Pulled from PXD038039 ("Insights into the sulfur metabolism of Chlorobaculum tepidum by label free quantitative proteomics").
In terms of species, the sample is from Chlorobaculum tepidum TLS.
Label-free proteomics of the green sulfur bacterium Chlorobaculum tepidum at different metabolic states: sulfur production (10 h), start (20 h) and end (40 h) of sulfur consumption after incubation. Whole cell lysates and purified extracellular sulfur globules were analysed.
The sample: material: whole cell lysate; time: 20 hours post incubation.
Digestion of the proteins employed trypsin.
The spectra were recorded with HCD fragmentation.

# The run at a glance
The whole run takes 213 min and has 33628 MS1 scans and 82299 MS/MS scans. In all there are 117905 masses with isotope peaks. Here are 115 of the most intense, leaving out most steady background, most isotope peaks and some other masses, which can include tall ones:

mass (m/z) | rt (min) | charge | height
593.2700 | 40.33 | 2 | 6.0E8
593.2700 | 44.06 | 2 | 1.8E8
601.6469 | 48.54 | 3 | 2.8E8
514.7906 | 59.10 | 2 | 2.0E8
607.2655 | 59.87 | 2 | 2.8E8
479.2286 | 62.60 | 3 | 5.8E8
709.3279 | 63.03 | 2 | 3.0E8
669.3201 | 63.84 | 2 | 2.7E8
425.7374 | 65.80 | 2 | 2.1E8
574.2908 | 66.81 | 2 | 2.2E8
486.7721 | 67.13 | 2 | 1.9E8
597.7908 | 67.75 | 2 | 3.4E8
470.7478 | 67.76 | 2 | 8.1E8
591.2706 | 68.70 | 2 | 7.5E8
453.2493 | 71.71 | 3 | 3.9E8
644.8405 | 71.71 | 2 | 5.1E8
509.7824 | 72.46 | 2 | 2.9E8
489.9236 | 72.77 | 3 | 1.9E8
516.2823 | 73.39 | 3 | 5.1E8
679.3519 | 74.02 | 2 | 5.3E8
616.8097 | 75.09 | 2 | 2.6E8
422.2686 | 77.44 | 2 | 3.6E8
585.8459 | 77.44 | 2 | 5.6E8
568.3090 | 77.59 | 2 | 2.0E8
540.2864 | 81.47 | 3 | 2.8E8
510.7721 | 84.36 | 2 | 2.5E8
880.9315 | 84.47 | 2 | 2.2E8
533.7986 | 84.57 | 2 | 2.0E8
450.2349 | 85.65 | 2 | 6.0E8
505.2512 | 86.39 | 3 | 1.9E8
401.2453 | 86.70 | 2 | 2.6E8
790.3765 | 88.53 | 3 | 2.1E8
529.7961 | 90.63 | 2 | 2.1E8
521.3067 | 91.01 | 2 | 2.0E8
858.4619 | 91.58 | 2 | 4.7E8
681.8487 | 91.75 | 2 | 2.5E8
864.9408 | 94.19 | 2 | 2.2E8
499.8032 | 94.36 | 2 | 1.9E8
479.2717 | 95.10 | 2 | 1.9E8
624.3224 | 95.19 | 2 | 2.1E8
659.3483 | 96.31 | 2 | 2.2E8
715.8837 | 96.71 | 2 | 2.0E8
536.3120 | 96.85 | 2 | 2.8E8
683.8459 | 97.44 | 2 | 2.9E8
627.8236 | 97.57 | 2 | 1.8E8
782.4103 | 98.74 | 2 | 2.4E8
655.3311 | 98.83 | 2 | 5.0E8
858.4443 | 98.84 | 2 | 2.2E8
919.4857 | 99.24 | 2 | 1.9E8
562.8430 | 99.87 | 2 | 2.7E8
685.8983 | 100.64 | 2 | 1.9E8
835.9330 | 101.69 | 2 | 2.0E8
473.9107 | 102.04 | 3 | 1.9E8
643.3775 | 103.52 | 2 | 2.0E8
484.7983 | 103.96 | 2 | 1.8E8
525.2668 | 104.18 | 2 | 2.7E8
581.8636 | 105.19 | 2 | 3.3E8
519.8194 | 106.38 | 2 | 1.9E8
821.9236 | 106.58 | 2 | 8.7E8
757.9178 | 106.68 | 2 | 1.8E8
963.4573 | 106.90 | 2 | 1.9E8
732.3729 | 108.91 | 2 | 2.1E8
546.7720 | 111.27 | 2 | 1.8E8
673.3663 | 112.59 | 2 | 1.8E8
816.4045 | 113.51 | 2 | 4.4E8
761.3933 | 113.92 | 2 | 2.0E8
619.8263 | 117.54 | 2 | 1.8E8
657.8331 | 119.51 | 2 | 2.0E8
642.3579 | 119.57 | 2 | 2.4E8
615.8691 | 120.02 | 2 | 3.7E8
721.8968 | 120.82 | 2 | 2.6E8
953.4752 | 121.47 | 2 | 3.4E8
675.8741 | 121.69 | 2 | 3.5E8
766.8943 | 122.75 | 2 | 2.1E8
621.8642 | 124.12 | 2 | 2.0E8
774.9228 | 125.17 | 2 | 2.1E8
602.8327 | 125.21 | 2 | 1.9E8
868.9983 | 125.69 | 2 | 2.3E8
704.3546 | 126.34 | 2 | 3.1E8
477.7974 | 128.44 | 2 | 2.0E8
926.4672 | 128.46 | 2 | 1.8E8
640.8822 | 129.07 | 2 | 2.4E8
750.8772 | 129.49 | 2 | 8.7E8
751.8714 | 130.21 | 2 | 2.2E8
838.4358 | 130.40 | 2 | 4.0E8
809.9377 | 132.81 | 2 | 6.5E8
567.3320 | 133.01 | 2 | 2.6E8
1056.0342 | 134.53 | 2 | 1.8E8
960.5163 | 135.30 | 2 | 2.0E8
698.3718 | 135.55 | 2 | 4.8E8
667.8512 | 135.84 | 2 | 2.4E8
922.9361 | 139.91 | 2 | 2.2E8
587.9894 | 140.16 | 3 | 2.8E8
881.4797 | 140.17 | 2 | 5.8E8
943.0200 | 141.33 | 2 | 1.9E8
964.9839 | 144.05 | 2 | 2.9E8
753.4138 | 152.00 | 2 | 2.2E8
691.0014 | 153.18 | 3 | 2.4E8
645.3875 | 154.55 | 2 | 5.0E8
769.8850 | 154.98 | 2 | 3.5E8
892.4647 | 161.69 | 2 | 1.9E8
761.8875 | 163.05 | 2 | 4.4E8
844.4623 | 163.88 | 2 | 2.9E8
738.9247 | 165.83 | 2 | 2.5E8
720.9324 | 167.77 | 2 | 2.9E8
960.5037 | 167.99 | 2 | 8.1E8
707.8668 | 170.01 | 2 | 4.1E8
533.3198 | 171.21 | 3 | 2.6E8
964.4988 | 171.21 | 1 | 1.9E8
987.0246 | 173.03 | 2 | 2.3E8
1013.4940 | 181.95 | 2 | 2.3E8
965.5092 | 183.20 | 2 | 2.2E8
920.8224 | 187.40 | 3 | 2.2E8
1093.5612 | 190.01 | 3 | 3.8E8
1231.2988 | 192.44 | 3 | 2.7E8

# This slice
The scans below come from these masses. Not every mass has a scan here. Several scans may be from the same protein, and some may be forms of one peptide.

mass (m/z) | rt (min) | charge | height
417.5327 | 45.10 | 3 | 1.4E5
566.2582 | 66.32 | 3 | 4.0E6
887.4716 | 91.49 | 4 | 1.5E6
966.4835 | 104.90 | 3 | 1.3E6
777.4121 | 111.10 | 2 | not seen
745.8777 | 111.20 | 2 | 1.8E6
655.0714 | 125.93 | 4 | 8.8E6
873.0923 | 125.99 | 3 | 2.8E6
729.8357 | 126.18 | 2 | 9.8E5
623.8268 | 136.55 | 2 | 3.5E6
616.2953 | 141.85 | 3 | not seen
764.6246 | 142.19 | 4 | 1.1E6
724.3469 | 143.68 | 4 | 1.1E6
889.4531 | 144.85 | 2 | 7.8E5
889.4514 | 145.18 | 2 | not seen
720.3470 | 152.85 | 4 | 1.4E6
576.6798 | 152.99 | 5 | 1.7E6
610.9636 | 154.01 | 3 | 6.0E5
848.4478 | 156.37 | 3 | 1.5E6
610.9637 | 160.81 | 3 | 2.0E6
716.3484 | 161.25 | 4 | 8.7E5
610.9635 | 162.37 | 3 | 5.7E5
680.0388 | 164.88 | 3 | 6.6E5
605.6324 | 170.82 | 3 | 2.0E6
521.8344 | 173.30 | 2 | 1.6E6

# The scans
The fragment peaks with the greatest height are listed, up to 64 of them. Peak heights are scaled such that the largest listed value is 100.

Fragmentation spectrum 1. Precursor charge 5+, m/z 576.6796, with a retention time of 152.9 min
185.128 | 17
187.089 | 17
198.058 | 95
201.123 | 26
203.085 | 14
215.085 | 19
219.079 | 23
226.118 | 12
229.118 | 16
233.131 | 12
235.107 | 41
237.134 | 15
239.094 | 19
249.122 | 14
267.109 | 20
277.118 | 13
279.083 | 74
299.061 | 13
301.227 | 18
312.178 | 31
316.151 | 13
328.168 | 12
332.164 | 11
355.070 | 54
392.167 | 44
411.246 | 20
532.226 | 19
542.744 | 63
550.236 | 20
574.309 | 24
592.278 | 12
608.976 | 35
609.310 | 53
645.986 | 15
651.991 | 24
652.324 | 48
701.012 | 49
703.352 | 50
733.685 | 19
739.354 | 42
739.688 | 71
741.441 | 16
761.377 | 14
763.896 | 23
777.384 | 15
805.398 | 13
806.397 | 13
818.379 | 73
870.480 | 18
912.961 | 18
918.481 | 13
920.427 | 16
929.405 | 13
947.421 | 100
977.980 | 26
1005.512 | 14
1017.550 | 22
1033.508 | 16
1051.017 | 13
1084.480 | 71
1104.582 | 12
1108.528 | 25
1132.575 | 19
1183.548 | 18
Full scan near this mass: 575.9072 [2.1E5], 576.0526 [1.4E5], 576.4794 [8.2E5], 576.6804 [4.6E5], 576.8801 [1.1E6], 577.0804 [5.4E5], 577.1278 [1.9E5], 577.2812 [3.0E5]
Proposed sequence: M(+15.99)MLASLDFEFRPQIVHEDEYVHR as its M+1 isotope (confidence 0.80); else MM(+15.99)LASLDFEFRPQIVHEDEYVHR as its M+1 isotope (confidence 0.20)
From: Uncharacterized protein (CT1184, Q8KD70)
Identified fragments, taking the likeliest candidate: int(LA) = 185.128, int(SL) = 201.123, b2-CH4SO = 215.085, int(PQ) = 226.118, int(LD) = 229.118, int(VH) = 237.134, int(FE-CO) = 249.122, int(HE) = 267.109, int(FE) = 277.118, b2 = 279.083, y2 = 312.178, int(SLD) = 316.151, b3-CH4SO = 328.168, b3 = 392.167, y3 = 411.246, b5-H2O = 532.226, y8++ = 542.744, b5 = 550.236, y4 = 574.309, y9++ = 592.278, y14+++ = 608.976, y14+++ M+1 = 609.310, y15+++ = 651.991, y15+++ M+1 = 652.324, y16+++ = 701.012, y5 = 703.352, y17+++ = 739.354, y17+++ M+1 = 739.688, y12++ = 761.377, y6 = 818.379, y14++ = 912.961, y7-H2O = 929.405, y7 = 947.421, y16++ = 1051.017, y8 = 1084.480, y17++ = 1108.528, y9 = 1183.548

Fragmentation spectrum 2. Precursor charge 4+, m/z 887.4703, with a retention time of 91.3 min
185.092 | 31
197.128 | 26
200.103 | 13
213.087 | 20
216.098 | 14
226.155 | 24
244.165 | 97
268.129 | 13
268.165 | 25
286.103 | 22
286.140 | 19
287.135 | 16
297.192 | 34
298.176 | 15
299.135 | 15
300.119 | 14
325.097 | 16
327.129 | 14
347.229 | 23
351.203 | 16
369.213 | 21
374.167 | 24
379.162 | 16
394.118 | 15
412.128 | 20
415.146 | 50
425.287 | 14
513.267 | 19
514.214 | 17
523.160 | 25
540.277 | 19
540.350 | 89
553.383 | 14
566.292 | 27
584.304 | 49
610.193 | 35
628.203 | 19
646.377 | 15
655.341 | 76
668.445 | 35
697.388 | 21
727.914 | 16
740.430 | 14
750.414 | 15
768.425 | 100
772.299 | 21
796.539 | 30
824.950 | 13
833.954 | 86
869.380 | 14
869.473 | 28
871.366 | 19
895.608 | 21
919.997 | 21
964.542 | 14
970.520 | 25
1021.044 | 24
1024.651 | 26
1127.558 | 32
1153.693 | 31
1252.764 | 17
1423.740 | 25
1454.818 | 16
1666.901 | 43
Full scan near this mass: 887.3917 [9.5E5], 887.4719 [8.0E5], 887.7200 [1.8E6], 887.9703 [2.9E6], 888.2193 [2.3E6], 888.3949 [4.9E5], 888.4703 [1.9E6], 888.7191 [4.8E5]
Proposed sequence: APISSQAIPVATNGAQTTTAPDSDVEEVKKPAKPK (confidence 0.99)
From: Uncharacterized protein (CT1184, Q8KD70)
Identified fragments: int(PD-CO) = 185.092, int(PV) = 197.128, int(QA) = 200.103, int(PD) = 213.087, int(SQ) = 216.098, y2-H2O = 226.155, y2 = 244.165, int(PVA) = 268.165, int(SQA) = 287.135, int(KPA) = 297.192, int(PIS) = 298.176, int(PDS) = 300.119, b4-H2O = 351.203, b4 = 369.213, int(SSQA) = 374.167, int(PDSD) = 415.146, y4-H2O = 425.287, int(PISSQ) = 513.267, int(PDSDV) = 514.214, int(PVATNG) = 540.277, y5 = 540.350, b6-H2O = 566.292, b6 = 584.304, b7 = 655.341, y6 = 668.445, y13++ = 727.914, a8 = 740.430, b8-H2O = 750.414, b8 = 768.425, y7 = 796.539, y15-H2O++ = 824.950, y15++ = 833.954, y16++ = 869.473, y8 = 895.608, y17++ = 919.997, b10 = 964.542, y18++ = 970.520, y19++ = 1021.044, y9 = 1024.651, y10 = 1153.693, y11 = 1252.764, y13 = 1454.818, y15 = 1666.901

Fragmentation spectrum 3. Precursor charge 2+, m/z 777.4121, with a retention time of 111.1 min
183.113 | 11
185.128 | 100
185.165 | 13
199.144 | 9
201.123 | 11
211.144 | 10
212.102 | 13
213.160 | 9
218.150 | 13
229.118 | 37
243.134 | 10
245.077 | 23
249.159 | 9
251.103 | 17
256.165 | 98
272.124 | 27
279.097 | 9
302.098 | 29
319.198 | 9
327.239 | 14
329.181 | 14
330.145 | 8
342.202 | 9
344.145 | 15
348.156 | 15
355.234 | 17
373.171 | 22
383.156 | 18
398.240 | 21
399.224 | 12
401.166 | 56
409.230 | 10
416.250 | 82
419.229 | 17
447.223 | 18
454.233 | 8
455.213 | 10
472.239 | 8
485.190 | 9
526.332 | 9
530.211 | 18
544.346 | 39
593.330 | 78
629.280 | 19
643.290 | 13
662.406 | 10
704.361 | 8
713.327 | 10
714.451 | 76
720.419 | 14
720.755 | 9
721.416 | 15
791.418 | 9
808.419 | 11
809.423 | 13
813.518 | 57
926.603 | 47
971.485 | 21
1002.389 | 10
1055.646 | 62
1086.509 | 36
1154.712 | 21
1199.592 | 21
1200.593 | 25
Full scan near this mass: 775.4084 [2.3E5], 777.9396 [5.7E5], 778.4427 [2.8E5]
Proposed sequence: ALAVIDYSQPSYVK (confidence 0.99)
From: Murein L,D-transpeptidase catalytic domain family protein (CT0352, Q8KFH4)
Identified fragments: b2 = 185.128, b3 = 256.165, a4 = 327.239, int(PSY-H2O) = 330.145, int(PSY) = 348.156, b4 = 355.234, int(AVID) = 399.224, int(PSYV) = 447.223, y5 = 593.330, y6-NH3 = 704.361, y7 = 808.419, y8 = 971.485, y9 = 1086.509, y10 = 1199.592, y10 M+1 = 1200.593

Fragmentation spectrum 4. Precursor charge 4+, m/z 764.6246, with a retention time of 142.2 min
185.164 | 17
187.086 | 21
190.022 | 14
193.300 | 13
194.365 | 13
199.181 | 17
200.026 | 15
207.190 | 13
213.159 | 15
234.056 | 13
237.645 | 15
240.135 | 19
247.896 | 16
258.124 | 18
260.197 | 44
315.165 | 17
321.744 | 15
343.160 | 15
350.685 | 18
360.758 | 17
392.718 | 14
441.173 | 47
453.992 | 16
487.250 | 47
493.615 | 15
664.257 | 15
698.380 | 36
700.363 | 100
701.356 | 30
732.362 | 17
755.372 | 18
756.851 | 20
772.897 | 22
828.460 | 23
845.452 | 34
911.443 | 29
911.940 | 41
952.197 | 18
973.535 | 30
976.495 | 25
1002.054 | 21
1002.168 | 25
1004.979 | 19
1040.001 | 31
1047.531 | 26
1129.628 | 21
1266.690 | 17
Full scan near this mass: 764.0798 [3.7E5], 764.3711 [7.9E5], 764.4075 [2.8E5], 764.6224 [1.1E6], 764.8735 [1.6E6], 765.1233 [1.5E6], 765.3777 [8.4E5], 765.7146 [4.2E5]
Proposed sequence: none found
A peptide near this m/z would explain some peaks: VKGEIGNFMAWYDYNHTTVKPGGNDIK/4 at m/z 764.37, with y2 = 260.197, b7 = 698.380, y7 = 700.363, y8 = 828.460, b8 = 845.452, b9 = 976.495, b10 = 1047.531, y11 = 1129.628

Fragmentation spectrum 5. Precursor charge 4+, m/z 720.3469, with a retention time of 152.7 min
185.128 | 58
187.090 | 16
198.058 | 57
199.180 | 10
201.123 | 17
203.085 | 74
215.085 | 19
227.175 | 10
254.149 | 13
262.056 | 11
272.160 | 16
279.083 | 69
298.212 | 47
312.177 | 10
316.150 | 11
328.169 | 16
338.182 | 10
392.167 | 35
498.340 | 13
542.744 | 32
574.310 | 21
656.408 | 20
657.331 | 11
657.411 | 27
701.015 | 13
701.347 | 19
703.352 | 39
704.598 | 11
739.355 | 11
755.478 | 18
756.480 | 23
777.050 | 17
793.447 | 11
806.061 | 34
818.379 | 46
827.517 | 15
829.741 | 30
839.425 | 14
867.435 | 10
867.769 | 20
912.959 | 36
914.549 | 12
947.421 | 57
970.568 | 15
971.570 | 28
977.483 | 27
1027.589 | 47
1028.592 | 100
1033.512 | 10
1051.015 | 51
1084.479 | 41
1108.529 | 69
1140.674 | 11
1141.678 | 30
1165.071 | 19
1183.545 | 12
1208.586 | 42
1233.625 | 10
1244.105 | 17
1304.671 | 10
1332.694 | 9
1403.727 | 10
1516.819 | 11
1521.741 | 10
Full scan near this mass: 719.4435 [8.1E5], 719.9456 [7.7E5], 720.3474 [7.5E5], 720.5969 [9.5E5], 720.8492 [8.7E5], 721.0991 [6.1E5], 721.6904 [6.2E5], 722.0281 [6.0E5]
Proposed sequence: MM(+15.99)LASLDFEFRPQIVHEDEYVHR (confidence 0.60); else M(+15.99)MLASLDFEFRPQIVHEDEYVHR (confidence 0.35)
From: Uncharacterized protein (CT1184, Q8KD70)
Identified fragments, taking the likeliest candidate: int(SL) = 201.123, b2-CH4SO = 215.085, int(LAS-H2O) = 254.149, int(LAS) = 272.160, b2 = 279.083, y2 = 312.177, int(SLD) = 316.150, b3-CH4SO = 328.169, b3 = 392.167, y8++ = 542.744, y4 = 574.310, y16+++ = 701.015, y16+++ M+1 = 701.347, y5 = 703.352, y17+++ = 739.355, y18+++ = 777.050, y19+++ = 806.061, y6 = 818.379, y20+++ = 829.741, y13++ = 839.425, y21+++ = 867.435, y21+++ M+1 = 867.769, y14++ = 912.959, y7 = 947.421, y15++ = 977.483, y16++ = 1051.015, y8 = 1084.479, y17++ = 1108.529, y18++ = 1165.071, y9 = 1183.545, y19++ = 1208.586, y20++ = 1244.105, y12 = 1521.741
Apparently also in the isolation window: ALLLGGSAVSAPLLR/2 at m/z 719.44, with b2 = 185.128, b3 = 298.212, y4 = 498.340, y6 = 656.408, y7 = 755.478, y10 = 970.568, y11 = 1027.589, y12 = 1140.674

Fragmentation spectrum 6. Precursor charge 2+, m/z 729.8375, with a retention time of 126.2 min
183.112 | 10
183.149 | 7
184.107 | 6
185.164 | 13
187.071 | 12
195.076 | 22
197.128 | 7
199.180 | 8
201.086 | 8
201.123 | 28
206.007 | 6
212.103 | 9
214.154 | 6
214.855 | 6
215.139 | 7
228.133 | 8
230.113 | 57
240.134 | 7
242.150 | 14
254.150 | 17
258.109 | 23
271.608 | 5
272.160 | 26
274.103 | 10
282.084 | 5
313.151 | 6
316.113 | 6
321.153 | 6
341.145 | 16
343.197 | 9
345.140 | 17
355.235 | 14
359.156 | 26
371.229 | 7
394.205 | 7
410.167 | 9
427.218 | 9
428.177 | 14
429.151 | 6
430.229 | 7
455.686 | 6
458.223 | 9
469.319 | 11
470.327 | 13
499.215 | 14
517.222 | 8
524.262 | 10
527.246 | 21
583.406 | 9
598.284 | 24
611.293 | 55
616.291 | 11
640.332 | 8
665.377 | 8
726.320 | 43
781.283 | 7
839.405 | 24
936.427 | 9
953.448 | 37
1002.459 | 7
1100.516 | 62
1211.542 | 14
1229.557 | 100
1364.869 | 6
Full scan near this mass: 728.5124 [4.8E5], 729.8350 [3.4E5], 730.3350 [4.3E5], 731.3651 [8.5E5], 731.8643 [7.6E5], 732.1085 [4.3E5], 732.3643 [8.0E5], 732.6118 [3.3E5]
Proposed sequence: TQEFNLDSWYR (confidence 0.99)
From: ABC transporter, ATP-binding protein CydD (cydD, Q8KBG6)
Identified fragments: b2-H2O = 212.103, int(NL) = 228.133, b2 = 230.113, int(QE) = 258.109, y2-NH3 = 321.153, b3-H2O = 341.145, b3 = 359.156, y3 = 524.262, y4 = 611.293, y5 = 726.320, y6 = 839.405, y7-NH3 = 936.427, y7 = 953.448, y8 = 1100.516, y9-H2O = 1211.542, y9 = 1229.557

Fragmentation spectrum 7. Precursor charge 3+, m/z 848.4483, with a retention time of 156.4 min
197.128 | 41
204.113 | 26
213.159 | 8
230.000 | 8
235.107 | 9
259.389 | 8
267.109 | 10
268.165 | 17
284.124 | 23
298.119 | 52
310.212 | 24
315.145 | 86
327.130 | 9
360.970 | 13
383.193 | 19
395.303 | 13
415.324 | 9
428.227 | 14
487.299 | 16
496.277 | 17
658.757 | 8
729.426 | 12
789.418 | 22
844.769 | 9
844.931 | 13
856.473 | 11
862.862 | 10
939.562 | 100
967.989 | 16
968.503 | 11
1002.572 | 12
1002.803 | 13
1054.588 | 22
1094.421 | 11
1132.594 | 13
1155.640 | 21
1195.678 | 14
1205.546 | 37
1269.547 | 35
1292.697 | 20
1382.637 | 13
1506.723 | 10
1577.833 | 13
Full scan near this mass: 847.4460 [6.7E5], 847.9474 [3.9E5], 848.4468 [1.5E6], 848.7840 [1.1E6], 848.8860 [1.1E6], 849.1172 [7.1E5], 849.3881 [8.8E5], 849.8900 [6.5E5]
Proposed sequence: DAPVLLLDEPTSHTDPILEAQLR (confidence 0.99)
From: ABC transporter, ATP-binding protein CydD (cydD, Q8KBG6)
Identified fragments: int(APV) = 268.165, b3 = 284.124, int(PVL) = 310.212, b4 = 383.193, y4 = 487.299, b5 = 496.277, y6 = 729.426, y14++ = 789.418, y15-H2O++ = 844.931, y8 = 939.562, y17++ = 967.989, y9 = 1054.588, y10 = 1155.640, y11 = 1292.697, y14 = 1577.833

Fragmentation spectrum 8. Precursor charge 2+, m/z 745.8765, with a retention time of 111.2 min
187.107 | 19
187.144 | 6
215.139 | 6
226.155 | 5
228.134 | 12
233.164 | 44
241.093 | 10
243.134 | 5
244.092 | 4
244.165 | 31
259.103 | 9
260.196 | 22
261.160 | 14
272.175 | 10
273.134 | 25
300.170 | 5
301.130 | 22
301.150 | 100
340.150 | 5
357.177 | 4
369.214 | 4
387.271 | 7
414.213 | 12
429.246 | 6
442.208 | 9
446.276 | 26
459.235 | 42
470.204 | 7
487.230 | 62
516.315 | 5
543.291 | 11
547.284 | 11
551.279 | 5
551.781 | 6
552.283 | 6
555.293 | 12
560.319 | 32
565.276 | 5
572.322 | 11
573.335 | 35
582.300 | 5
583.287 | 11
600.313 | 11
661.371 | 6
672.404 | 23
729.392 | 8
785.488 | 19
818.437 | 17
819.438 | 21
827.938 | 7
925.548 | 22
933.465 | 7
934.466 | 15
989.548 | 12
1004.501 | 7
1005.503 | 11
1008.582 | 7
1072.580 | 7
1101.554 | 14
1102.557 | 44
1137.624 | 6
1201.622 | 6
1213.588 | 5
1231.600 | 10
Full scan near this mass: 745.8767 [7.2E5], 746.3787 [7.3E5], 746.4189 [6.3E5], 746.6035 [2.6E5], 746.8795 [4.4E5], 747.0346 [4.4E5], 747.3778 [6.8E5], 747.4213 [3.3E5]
Proposed sequence: FIEPADGTISLGDR (confidence 0.90)
From: ABC transporter, ATP-binding protein CydD (cydD, Q8KBG6)
Identified fragments: a2 = 233.164, b2 = 261.160, y5 = 547.284, y11++ = 551.279, y11++ M+1 = 551.781, y11++ M+2 = 552.283, y8 = 818.437, y9 = 933.465, y10 = 1004.501, y11 = 1101.554

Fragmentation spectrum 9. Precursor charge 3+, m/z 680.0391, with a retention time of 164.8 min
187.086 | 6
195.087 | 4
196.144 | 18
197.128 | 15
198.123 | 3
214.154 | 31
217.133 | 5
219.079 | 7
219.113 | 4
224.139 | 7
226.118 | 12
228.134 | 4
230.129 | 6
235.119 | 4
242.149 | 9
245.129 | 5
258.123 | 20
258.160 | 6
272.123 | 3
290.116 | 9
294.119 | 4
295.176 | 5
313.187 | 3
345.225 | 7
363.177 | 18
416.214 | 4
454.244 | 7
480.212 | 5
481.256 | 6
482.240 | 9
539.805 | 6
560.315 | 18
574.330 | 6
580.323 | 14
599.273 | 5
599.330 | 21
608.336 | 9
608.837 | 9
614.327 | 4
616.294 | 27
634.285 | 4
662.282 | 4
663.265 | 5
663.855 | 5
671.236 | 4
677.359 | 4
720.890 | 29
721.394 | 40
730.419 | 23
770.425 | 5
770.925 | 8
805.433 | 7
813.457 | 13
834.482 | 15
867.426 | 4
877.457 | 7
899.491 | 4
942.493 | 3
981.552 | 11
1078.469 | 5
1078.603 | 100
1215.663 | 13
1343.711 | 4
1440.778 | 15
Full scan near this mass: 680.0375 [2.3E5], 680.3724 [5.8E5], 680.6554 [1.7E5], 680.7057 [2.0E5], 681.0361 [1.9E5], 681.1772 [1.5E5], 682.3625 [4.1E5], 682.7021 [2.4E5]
Proposed sequence: QIAWVPQHPFLFNATIR (confidence 0.99)
From: ABC transporter, ATP-binding protein CydD (cydD, Q8KBG6)
Identified fragments: int(VP) = 197.128, int(PQ-CO) = 198.123, a2 = 214.154, int(PF-CO) = 217.133, b2-H2O = 224.139, int(PQ) = 226.118, int(AW-CO) = 230.129, int(HP) = 235.119, b2 = 242.149, int(PF) = 245.129, int(AW) = 258.123, b3-H2O = 295.176, b3 = 313.187, int(PQH) = 363.177, int(AWVP) = 454.244, b4-H2O = 481.256, b4-NH3 = 482.240, y9++ = 539.805, y5 = 574.330, b5-H2O = 580.323, y10-H2O++ = 599.330, y10++ = 608.336, y10++ M+1 = 608.837, y11-NH3++ = 663.855, y12++ = 720.890, y6 = 721.394, y13++ = 770.425, y13++ M+1 = 770.925, b7-H2O = 805.433, y7 = 834.482, b8-H2O = 942.493, y8 = 981.552, y9 = 1078.603, y10 = 1215.663, y11 = 1343.711, y12 = 1440.778

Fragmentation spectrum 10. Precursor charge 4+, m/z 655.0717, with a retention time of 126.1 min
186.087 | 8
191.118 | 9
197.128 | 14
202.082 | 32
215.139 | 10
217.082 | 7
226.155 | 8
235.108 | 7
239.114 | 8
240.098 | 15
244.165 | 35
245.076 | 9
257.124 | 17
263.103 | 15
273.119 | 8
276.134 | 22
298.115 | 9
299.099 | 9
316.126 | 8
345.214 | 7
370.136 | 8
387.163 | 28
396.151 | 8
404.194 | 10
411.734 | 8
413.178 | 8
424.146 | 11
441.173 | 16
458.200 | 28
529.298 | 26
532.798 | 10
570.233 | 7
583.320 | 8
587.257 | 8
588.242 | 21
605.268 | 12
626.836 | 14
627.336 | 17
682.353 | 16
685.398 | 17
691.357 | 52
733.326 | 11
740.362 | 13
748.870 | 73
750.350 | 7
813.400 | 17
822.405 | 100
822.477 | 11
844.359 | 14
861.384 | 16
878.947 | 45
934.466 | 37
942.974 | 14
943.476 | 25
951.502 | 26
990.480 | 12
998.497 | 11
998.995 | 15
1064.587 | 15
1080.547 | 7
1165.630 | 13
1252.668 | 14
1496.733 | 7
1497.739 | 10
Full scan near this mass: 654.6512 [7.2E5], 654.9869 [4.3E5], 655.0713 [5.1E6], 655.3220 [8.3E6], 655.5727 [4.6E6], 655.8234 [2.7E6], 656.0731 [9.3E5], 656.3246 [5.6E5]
Proposed sequence: NSNAAFQQLFDESTLEHRPSTPK (confidence 0.99)
From: Uncharacterized protein (CT1184, Q8KD70)
Identified fragments: int(NA) = 186.087, int(TL-H2O) = 197.128, b2 = 202.082, int(TL) = 215.139, int(ES) = 217.082, y2-H2O = 226.155, int(FD-CO) = 235.108, y2 = 244.165, int(DE) = 245.076, int(QQ) = 257.124, int(FD) = 263.103, int(SNA) = 273.119, int(FQ) = 276.134, b3-H2O = 298.115, b3-NH3 = 299.099, b3 = 316.126, y3 = 345.214, b4-NH3 = 370.136, b4 = 387.163, int(FQQ) = 404.194, y7++ = 411.734, b5-NH3 = 441.173, b5 = 458.200, y5 = 529.298, y9++ = 532.798, y10++ = 583.320, b6-H2O = 587.257, b6-NH3 = 588.242, b6 = 605.268, y11++ = 626.836, y11++ M+1 = 627.336, y12-H2O++ = 682.353, y6 = 685.398, y12++ = 691.357, b7 = 733.326, y13-NH3++ = 740.362, y13++ = 748.870, y14-H2O++ = 813.400, y14++ = 822.405, b8-NH3 = 844.359, b8 = 861.384, y15++ = 878.947, y8-NH3 = 934.466, y16++ = 942.974, y16++ M+1 = 943.476, y8 = 951.502, y17-NH3++ = 998.497, y17-NH3++ M+1 = 998.995, y9 = 1064.587, y18++ = 1080.547, y10 = 1165.630, y11 = 1252.668, y13 = 1496.733, y13 M+1 = 1497.739

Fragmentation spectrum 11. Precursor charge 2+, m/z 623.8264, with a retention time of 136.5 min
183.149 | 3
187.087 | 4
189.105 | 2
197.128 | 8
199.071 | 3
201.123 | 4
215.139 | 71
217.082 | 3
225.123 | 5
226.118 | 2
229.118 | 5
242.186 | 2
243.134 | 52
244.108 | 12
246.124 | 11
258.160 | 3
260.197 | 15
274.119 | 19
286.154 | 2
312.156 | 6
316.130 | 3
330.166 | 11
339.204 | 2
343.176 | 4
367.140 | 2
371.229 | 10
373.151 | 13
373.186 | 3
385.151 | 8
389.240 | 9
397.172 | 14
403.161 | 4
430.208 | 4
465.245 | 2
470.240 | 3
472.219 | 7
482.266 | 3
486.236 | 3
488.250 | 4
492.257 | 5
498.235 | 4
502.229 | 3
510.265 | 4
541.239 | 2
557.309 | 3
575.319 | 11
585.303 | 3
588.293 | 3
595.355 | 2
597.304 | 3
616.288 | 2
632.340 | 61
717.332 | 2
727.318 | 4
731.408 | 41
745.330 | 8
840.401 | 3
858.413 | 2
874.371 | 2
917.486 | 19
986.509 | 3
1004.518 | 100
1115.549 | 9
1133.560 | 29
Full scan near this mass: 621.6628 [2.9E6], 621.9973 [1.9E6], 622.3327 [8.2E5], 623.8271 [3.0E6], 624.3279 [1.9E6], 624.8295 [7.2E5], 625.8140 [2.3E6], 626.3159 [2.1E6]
Proposed sequence: IESWVGWELK (confidence 0.99)
From: Uncharacterized protein (CT1184, Q8KD70)
Identified fragments: int(ES-H2O) = 199.071, a2 = 215.139, int(ES) = 217.082, b2-H2O = 225.123, y2-H2O = 242.186, b2 = 243.134, int(GW) = 244.108, int(SW-CO) = 246.124, int(WV-CO) = 258.160, y2 = 260.197, int(SW) = 274.119, int(WV) = 286.154, b3-H2O = 312.156, int(WE) = 316.130, b3 = 330.166, int(WVG) = 343.176, y3-H2O = 371.229, int(GWE) = 373.151, int(SWV) = 373.186, int(ESW-H2O) = 385.151, y3 = 389.240, int(ESW) = 403.161, int(SWVG) = 430.208, int(VGWE) = 472.219, int(GWEL) = 486.236, b4-H2O = 498.235, int(ESWV) = 502.229, y4-H2O = 557.309, y4 = 575.319, b5-H2O = 597.304, y5 = 632.340, y6 = 731.408, b7-H2O = 840.401, b7 = 858.413, y7 = 917.486, y8-H2O = 986.509, y8 = 1004.518, y9-H2O = 1115.549, y9 = 1133.560

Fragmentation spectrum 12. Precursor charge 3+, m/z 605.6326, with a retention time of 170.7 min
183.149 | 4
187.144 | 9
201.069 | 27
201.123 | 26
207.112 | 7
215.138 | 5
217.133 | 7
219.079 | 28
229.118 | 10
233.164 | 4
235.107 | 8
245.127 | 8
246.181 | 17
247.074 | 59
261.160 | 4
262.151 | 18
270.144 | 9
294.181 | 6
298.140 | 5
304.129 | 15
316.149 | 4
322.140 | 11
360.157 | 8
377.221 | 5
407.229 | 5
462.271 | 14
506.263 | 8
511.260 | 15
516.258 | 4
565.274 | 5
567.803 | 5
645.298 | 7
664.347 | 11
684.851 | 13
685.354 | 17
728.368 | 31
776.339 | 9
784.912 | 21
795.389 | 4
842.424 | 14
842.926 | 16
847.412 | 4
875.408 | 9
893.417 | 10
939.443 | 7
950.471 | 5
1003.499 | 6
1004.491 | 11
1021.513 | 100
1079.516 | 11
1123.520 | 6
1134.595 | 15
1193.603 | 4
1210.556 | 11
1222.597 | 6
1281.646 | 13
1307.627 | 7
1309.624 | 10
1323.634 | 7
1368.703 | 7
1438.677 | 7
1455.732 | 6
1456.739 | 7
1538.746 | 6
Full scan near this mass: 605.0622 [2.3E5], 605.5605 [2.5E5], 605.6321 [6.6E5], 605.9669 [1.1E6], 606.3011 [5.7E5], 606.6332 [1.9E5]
Proposed sequence: MDLSSFLPFRDEMVK (confidence 0.99)
From: Uncharacterized protein (CT1184, Q8KD70)
Identified fragments: int(LS) = 201.123, int(SF-CO) = 207.112, int(PF-CO) = 217.133, a2 = 219.079, int(DL) = 229.118, int(FL-CO) = 233.164, int(SF) = 235.107, int(PF) = 245.127, y2 = 246.181, b2 = 247.074, int(FL) = 261.160, int(DLS-H2O) = 298.140, int(SSF-H2O) = 304.129, int(DLS) = 316.149, int(SSF) = 322.140, b3 = 360.157, y3 = 377.221, y4 = 506.263, y8++ = 511.260, int(PFRD) = 516.258, y9++ = 567.803, int(PFRDE) = 645.298, y11++ = 684.851, y11++ M+1 = 685.354, y12++ = 728.368, int(PFRDEM) = 776.339, y13++ = 784.912, y14++ = 842.424, y14++ M+1 = 842.926, y8-H2O = 1003.499, y8-NH3 = 1004.491, y8 = 1021.513, y9 = 1134.595, b11 = 1309.624, y11 = 1368.703, b12 = 1438.677, y12 = 1455.732, y12 M+1 = 1456.739

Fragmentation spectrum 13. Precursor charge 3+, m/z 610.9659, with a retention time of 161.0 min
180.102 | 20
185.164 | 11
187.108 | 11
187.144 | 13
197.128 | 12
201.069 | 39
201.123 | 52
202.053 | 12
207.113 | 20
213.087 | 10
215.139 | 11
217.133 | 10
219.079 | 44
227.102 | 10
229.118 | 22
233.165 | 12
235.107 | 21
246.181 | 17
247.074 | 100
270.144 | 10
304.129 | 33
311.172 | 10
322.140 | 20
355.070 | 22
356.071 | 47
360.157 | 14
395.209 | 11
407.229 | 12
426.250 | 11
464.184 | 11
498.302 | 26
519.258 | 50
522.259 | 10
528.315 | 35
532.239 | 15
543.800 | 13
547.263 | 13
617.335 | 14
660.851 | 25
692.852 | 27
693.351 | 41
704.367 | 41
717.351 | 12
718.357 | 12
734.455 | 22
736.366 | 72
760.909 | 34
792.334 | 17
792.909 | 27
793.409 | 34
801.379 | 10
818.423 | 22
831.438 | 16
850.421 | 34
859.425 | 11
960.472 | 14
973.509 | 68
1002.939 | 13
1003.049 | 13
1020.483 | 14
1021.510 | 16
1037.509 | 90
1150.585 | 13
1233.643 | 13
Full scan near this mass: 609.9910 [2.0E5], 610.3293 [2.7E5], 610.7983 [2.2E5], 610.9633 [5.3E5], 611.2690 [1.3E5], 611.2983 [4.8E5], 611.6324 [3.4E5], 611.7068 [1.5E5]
Compared with scan 12, the neutral mass is about 16.00 Da heavier. Recurring here: that scan's b2, b3 and y2. Shifted by that mass, divided by the ion's charge: that scan's y4 to 522.259, y8 to 1037.509, y8++ to 519.258, y9 to 1150.585, y11++ to 692.852.
Proposed sequence: MDLSSFLPFRDEM(+15.99)VK (confidence 0.99)
From: Uncharacterized protein (CT1184, Q8KD70)
Identified fragments: a2 = 219.079, y2 = 246.181, b2 = 247.074, int(SSF-H2O) = 304.129, int(SSF) = 322.140, b3 = 360.157, y8++ = 519.258, y4 = 522.259, y11-CH4SO++ = 660.851, y11++ = 692.852, y11++ M+1 = 693.351, y12-CH4SO++ = 704.367, y12++ = 736.366, y13-CH4SO++ = 760.909, int(PFRDEM(+15.99)) = 792.334, y13++ = 792.909, y13++ M+1 = 793.409, y14-CH4SO++ = 818.423, y14++ = 850.421, y8-CH4SO = 973.509, b9-H2O = 1020.483, y8 = 1037.509, y9 = 1150.585

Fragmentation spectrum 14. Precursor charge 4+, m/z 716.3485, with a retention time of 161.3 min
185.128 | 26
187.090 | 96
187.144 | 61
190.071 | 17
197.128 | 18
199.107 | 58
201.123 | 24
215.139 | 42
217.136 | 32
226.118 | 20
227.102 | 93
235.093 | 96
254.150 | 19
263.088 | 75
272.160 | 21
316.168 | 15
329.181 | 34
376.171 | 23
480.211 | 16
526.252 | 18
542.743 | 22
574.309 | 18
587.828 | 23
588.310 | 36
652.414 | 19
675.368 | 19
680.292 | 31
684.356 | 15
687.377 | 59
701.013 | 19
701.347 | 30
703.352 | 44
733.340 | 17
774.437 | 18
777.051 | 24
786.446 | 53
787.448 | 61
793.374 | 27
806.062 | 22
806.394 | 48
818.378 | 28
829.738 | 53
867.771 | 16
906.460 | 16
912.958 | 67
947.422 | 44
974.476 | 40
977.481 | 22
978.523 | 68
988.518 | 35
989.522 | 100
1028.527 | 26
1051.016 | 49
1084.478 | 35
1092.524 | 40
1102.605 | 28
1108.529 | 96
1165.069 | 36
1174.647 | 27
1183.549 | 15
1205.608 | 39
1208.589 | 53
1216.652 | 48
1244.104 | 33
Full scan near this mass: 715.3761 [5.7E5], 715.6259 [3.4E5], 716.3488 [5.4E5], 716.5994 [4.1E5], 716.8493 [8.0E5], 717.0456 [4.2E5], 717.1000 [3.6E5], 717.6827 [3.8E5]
Proposed sequence: MMLASLDFEFRPQIVHEDEYVHR (confidence 0.99)
From: Uncharacterized protein (CT1184, Q8KD70)
Identified fragments: a2 = 235.093, int(LAS-H2O) = 254.150, b2 = 263.088, int(LAS) = 272.160, int(MLA) = 316.168, b3 = 376.171, y8++ = 542.743, y4 = 574.309, y16+++ = 701.013, y16+++ M+1 = 701.347, y5 = 703.352, y18+++ = 777.051, y19+++ = 806.062, y19+++ M+1 = 806.394, y6 = 818.378, y20+++ = 829.738, y14++ = 912.958, y7 = 947.422, y15++ = 977.481, y16++ = 1051.016, y8 = 1084.478, y17++ = 1108.529, y18++ = 1165.069, y9 = 1183.549, y19++ = 1208.589, y20++ = 1244.104
Apparently also in the isolation window: GGFAPM(+15.99)GVIGAPVGFVNVVESK/3 at m/z 716.71, with y6 = 675.368, y7 = 774.437, b11 = 974.476, y9 = 978.523, y11 = 1174.647

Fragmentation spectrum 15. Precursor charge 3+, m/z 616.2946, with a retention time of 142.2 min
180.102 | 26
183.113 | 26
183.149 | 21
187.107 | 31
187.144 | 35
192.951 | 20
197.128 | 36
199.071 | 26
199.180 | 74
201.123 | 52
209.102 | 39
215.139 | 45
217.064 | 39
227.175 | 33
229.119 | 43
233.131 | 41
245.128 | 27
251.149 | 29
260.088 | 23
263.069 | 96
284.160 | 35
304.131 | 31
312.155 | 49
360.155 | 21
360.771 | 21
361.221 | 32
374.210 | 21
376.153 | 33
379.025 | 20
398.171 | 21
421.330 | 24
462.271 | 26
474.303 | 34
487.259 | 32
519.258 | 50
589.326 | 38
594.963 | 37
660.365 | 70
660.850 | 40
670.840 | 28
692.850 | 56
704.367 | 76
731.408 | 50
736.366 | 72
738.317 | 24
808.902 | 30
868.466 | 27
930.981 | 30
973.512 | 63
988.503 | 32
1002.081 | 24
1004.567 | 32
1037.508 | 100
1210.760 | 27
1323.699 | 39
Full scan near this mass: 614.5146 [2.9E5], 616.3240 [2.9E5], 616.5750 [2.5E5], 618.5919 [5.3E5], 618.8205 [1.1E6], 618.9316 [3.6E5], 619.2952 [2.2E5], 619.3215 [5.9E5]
Compared with scan 13, the neutral mass is about 15.99 Da heavier. Recurring here: scan 13's y8, y8++, y11++ and y12++. Shifted by that mass: scan 13's b3 to 376.153.
Proposed sequence: M(+15.99)DLSSFLPFRDEM(+15.99)VK (confidence 0.90)
From: Uncharacterized protein (CT1184, Q8KD70)
Identified fragments: b2-CH4SO = 199.071, b2 = 263.069, b3-CH4SO = 312.155, b3 = 376.153, y8-CH4SO++ = 487.259, y8++ = 519.258, prec-CH4SO+++ = 594.963, y11-CH4SO++ = 660.850, y11++ = 692.850, y12-CH4SO++ = 704.367, y12++ = 736.366, y8-CH4SO = 973.512, y8 = 1037.508

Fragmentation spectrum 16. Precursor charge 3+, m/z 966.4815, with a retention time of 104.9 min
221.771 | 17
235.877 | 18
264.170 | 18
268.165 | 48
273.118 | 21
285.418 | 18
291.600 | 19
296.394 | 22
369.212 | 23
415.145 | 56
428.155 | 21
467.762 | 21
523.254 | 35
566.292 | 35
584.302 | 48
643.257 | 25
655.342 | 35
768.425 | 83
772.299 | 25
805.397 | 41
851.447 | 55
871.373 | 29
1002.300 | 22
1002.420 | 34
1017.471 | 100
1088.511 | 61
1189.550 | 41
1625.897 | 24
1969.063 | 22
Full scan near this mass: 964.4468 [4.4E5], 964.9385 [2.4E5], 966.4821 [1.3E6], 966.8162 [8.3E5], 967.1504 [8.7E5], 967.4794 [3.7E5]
Relative to scan 2, this peptide measures about 649.43 Da lighter. Shared peaks include scan 2's b4, b6, b7 and b8. Moved by the same mass: scan 2's y13 to 805.397 (y7 here), y15 to 1017.471 (y9 here).
Proposed sequence: APISSQAIPVATNGAQTTTAPDSDVEEVK (confidence 0.90)
From: Uncharacterized protein (CT1184, Q8KD70)
Identified fragments: b3-H2O = 264.170, int(PVA) = 268.165, int(TNG) = 273.118, b4 = 369.212, int(PDSD) = 415.145, b6-H2O = 566.292, b6 = 584.302, int(PDSDVE) = 643.257, b7 = 655.342, b8 = 768.425, y7 = 805.397, y9 = 1017.471, y10 = 1088.511, y11 = 1189.550

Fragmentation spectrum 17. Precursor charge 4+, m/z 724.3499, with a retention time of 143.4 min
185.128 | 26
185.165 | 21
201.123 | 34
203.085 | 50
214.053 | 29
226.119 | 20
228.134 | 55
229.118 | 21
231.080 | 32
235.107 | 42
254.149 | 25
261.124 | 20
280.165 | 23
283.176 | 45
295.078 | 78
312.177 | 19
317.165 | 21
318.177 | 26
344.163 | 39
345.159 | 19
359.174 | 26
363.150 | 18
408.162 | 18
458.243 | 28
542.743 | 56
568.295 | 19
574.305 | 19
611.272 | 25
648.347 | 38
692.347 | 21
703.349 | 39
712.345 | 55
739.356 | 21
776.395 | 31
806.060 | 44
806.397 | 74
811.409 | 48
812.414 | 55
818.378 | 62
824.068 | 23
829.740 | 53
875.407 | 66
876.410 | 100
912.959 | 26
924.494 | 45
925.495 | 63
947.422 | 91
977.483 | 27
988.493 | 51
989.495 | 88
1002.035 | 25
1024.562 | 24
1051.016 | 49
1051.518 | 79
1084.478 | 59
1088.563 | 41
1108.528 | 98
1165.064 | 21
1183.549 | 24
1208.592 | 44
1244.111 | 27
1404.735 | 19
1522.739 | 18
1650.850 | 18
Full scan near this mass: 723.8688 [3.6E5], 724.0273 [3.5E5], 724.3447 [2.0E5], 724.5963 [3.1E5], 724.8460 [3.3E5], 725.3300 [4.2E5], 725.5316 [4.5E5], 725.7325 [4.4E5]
Relative to scan 14, this peptide measures about 32.01 Da heavier. The peaks in common include scan 14's y15++, y16++, y17++, y18++, y19++, y19+++, y20++ and y20+++.
Proposed sequence: M(+15.99)M(+15.99)LASLDFEFRPQIVHEDEYVHR (confidence 0.90)
From: Uncharacterized protein (CT1184, Q8KD70)
Identified fragments: b2-CH4SO = 231.080, b2 = 295.078, y2 = 312.177, b3-CH4SO = 344.163, b3 = 408.162, y8++ = 542.743, y4 = 574.305, y5 = 703.349, y17+++ = 739.356, y19+++ = 806.060, y19+++ M+1 = 806.397, y6 = 818.378, y20+++ = 829.740, y14++ = 912.959, y7 = 947.422, y15++ = 977.483, y16++ = 1051.016, y16++ M+1 = 1051.518, y8 = 1084.478, y17++ = 1108.528, y18++ = 1165.064, y9 = 1183.549, y19++ = 1208.592, y20++ = 1244.111
Apparently also in the isolation window: LGGMVLYGIM(+15.99)GYR/2 at m/z 723.37, with b3 = 228.134, b4 = 359.174, b5 = 458.243, y6 = 712.345, y7 = 875.407, y8 = 988.493

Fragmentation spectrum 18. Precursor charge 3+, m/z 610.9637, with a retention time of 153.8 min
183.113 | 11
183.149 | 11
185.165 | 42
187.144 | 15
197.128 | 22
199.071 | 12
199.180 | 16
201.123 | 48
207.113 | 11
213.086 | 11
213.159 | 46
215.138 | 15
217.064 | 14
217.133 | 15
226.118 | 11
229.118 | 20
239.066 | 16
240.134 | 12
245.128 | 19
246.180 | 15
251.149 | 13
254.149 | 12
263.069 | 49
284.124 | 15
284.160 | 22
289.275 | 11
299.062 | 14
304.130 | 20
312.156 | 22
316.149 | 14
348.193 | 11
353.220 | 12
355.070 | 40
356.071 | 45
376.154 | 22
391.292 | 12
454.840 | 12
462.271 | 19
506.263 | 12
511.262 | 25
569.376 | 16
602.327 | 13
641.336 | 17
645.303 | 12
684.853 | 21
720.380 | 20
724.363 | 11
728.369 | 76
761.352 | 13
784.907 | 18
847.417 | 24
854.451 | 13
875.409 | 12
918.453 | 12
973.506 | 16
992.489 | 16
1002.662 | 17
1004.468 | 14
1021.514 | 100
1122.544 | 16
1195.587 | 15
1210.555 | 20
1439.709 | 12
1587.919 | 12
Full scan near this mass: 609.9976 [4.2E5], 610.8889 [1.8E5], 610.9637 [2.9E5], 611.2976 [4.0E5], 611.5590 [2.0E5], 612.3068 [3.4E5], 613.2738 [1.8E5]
Against scan 15, the neutral mass is about 15.99 Da lighter. The peaks in common include that scan's b2 and b3. Moved by the same mass, divided by the ion's charge: that scan's y8 to 1021.514, y8++ to 511.262, y11++ to 684.853, y12++ to 728.369.
Proposed sequence: M(+15.99)DLSSFLPFRDEMVK (confidence 0.99)
From: Uncharacterized protein (CT1184, Q8KD70)
Identified fragments: b2-CH4SO = 199.071, y2 = 246.180, b2 = 263.069, b3-CH4SO = 312.156, int(DLS) = 316.149, int(SFL) = 348.193, b3 = 376.154, y4 = 506.263, y8++ = 511.262, y10++ = 641.336, int(PFRDE) = 645.303, y11++ = 684.853, y12++ = 728.369, y13++ = 784.907, y8 = 1021.514

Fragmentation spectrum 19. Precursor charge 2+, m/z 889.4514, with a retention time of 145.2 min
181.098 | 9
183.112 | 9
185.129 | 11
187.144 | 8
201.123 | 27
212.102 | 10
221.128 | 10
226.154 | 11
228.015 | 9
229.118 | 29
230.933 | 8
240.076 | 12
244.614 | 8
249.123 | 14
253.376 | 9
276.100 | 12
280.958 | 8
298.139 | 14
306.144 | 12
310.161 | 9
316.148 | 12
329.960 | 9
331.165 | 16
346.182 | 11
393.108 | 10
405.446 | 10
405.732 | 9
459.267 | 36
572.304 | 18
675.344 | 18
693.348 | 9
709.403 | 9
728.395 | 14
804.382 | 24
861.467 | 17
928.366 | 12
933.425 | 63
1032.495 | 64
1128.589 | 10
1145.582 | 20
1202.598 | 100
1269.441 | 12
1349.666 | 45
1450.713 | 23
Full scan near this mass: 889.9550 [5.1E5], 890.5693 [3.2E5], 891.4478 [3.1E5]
Proposed sequence: IDVTFGLVEETDINGR (confidence 0.99)
From: Uncharacterized protein (CT1184, Q8KD70)
Identified fragments: a2 = 201.123, int(TF-CO) = 221.128, b2 = 229.118, int(TF) = 249.123, int(DVT-H2O) = 298.139, int(TFG) = 306.144, int(DVT) = 316.148, y3 = 346.182, y4 = 459.267, y6 = 675.344, b7-H2O = 728.395, y7 = 804.382, y8 = 933.425, y9 = 1032.495, y10 = 1145.582, y11 = 1202.598, y12 = 1349.666, y13 = 1450.713

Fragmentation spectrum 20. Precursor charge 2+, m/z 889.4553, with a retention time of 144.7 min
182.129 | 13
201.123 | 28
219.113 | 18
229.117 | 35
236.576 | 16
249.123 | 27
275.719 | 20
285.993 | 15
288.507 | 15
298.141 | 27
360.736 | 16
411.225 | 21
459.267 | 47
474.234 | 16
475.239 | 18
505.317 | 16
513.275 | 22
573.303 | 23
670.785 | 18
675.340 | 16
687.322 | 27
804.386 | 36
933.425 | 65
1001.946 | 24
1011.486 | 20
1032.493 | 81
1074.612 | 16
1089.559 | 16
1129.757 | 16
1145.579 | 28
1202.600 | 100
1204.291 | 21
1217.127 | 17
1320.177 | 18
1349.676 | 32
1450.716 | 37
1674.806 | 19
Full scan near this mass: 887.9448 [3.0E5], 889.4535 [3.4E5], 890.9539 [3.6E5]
Same precursor as scan 19. The peaks in common include scan 19's y6, y7, y8, y9, y10, y11, y12 and y13.
Proposed sequence: IDVTFGLVEETDINGR (confidence 0.99)
From: Uncharacterized protein (CT1184, Q8KD70)
Identified fragments: a2 = 201.123, b2 = 229.117, int(TF) = 249.123, b4-H2O = 411.225, y4 = 459.267, y6 = 675.340, y7 = 804.386, y8 = 933.425, y9 = 1032.493, y10 = 1145.579, y11 = 1202.600, y12 = 1349.676, y13 = 1450.716

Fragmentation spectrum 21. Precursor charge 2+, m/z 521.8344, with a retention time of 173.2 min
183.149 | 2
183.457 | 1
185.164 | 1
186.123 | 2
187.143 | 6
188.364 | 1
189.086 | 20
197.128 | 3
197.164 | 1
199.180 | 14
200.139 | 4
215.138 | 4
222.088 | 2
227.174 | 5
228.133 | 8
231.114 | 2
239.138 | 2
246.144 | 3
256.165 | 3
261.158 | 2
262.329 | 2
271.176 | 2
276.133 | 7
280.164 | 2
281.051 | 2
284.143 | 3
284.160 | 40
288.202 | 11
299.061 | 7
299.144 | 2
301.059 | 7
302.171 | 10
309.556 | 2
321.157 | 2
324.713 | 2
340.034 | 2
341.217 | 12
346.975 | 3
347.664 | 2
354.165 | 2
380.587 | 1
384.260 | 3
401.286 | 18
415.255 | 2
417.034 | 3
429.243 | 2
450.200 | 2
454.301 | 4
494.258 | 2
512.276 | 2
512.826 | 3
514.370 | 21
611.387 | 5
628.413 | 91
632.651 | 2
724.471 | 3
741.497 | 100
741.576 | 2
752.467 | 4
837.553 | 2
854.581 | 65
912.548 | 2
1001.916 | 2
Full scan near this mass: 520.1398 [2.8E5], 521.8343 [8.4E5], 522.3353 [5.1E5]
Proposed sequence: STLLNLLLR (confidence 0.99)
From: ABC transporter, ATP-binding protein CydD (cydD, Q8KBG6)
Identified fragments: int(TL-CO) = 187.143, b2 = 189.086, int(TL-H2O) = 197.128, int(LL-CO) = 199.180, int(LN-CO) = 200.139, int(TL) = 215.138, int(LL) = 227.174, int(LN) = 228.133, y2-NH3 = 271.176, b3-H2O = 284.160, y2 = 288.202, b3 = 302.171, int(LLN) = 341.217, y3-NH3 = 384.260, y3 = 401.286, b4 = 415.255, int(LLNL) = 454.301, b5-NH3 = 512.276, prec-H2O++ = 512.826, y4 = 514.370, y5-NH3 = 611.387, y5 = 628.413, y6-NH3 = 724.471, y6 = 741.497, y7-NH3 = 837.553, y7 = 854.581

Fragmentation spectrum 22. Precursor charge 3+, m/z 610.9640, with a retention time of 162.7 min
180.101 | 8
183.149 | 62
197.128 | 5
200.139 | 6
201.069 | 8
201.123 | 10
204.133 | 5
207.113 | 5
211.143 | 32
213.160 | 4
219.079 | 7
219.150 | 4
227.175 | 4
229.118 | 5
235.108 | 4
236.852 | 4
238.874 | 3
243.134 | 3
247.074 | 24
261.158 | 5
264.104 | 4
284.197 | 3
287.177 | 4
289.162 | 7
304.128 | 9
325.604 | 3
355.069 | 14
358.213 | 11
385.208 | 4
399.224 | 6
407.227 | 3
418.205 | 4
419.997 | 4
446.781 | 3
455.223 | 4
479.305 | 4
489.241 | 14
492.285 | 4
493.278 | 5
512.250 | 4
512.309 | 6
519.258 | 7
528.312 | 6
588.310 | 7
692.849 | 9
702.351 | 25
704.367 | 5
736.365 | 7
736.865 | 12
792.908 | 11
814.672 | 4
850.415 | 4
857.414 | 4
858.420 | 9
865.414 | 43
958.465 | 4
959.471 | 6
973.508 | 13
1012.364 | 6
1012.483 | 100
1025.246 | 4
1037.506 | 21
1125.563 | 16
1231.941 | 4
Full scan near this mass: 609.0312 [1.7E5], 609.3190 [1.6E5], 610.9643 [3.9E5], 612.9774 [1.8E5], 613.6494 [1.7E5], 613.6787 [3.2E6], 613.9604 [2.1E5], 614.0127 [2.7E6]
The same precursor as scan 13, but 2 min later. Recurring here: that scan's b2, y8, y8++, y11++, y12++, y13++ and y14++.
Proposed sequence: MDLSSFLPFRDEM(+15.99)VK (confidence 0.90)
From: Uncharacterized protein (CT1184, Q8KD70)
Identified fragments: a2 = 219.079, b2 = 247.074, y8++ = 519.258, y11++ = 692.849, y12-CH4SO++ = 704.367, y12++ = 736.365, y12++ M+1 = 736.865, y13++ = 792.908, y14++ = 850.415, y8-CH4SO = 973.508, y8 = 1037.506

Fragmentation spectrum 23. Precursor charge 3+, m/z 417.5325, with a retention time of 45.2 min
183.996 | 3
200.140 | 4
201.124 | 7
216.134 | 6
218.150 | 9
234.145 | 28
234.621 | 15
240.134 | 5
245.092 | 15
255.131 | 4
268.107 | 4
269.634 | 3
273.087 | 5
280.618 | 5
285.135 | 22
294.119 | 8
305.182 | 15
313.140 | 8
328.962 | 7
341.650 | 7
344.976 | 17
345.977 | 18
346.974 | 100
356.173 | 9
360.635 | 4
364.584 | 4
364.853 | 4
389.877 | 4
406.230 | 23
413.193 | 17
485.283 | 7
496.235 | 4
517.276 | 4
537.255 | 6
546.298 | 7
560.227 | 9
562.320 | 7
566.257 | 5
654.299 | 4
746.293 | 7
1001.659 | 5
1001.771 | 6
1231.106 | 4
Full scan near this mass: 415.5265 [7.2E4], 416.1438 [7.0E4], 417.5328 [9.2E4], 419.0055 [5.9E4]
Proposed sequence: FHAGM(+15.99)EGVTASK (confidence 0.99)
From: ABC transporter, ATP-binding protein CydD (cydD, Q8KBG6)
Identified fragments: y2-H2O = 216.134, y2 = 234.145, b5++ = 280.618, b2 = 285.135, y3 = 305.182, b3 = 356.173, y4 = 406.230, b4 = 413.193, b5 = 560.227, y6 = 562.320, b7 = 746.293

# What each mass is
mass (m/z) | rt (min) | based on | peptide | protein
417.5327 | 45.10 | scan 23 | FHAGM(+15.99)EGVTASK | cydD
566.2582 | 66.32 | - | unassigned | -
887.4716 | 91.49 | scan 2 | APISSQAIPVATNGAQTTTAPDSDVEEVKKPAKPK | Uncharacterized protein (Q8KD70)
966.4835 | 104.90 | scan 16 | APISSQAIPVATNGAQTTTAPDSDVEEVK | Uncharacterized protein (Q8KD70)
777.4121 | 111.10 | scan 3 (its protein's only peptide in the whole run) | ALAVIDYSQPSYVK | Murein L,D-transpeptidase catalytic domain family protein (Q8KFH4) (rests on one peptide)
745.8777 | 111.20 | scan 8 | FIEPADGTISLGDR | cydD
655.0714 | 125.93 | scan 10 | NSNAAFQQLFDESTLEHRPSTPK | Uncharacterized protein (Q8KD70)
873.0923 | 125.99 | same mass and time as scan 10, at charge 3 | NSNAAFQQLFDESTLEHRPSTPK | Uncharacterized protein (Q8KD70)
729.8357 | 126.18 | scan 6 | TQEFNLDSWYR | cydD
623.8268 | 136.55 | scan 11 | IESWVGWELK | Uncharacterized protein (Q8KD70)
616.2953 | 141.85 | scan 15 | M(+15.99)DLSSFLPFRDEM(+15.99)VK | Uncharacterized protein (Q8KD70)
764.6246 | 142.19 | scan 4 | unassigned | -
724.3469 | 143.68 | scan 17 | M(+15.99)M(+15.99)LASLDFEFRPQIVHEDEYVHR | Uncharacterized protein (Q8KD70)
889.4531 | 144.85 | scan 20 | IDVTFGLVEETDINGR | Uncharacterized protein (Q8KD70)
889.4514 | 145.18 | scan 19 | IDVTFGLVEETDINGR | Uncharacterized protein (Q8KD70)
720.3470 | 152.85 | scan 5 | MM(+15.99)LASLDFEFRPQIVHEDEYVHR (site uncertain) | Uncharacterized protein (Q8KD70)
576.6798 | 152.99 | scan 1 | M(+15.99)MLASLDFEFRPQIVHEDEYVHR as its M+1 isotope (site uncertain) | Uncharacterized protein (Q8KD70)
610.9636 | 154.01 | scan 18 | M(+15.99)DLSSFLPFRDEMVK | Uncharacterized protein (Q8KD70)
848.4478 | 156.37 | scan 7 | DAPVLLLDEPTSHTDPILEAQLR | cydD
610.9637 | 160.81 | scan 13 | MDLSSFLPFRDEM(+15.99)VK | Uncharacterized protein (Q8KD70)
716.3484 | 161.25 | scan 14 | MMLASLDFEFRPQIVHEDEYVHR | Uncharacterized protein (Q8KD70)
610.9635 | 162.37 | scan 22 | MDLSSFLPFRDEM(+15.99)VK | Uncharacterized protein (Q8KD70)
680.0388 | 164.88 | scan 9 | QIAWVPQHPFLFNATIR | cydD
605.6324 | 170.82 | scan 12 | MDLSSFLPFRDEMVK | Uncharacterized protein (Q8KD70)
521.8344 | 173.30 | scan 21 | STLLNLLLR | cydD

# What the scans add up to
- Scans 1, 2, 5, 10, 11, 12, 13, 14, 15, 16, 17, 18, 19, 20 and 22: 7 peptides of Uncharacterized protein (CT1184, Q8KD70). These scans cover residues 1-15, 56-65, 91-106, 134-156, 162-184 and 212-246 of its 256 residues.
- Scans 6, 7, 8, 9, 21 and 23: 6 peptides of ABC transporter, ATP-binding protein CydD (cydD, Q8KBG6). These scans cover residues 297-308, 379-401, 403-430 and 493-515 of its 580 residues.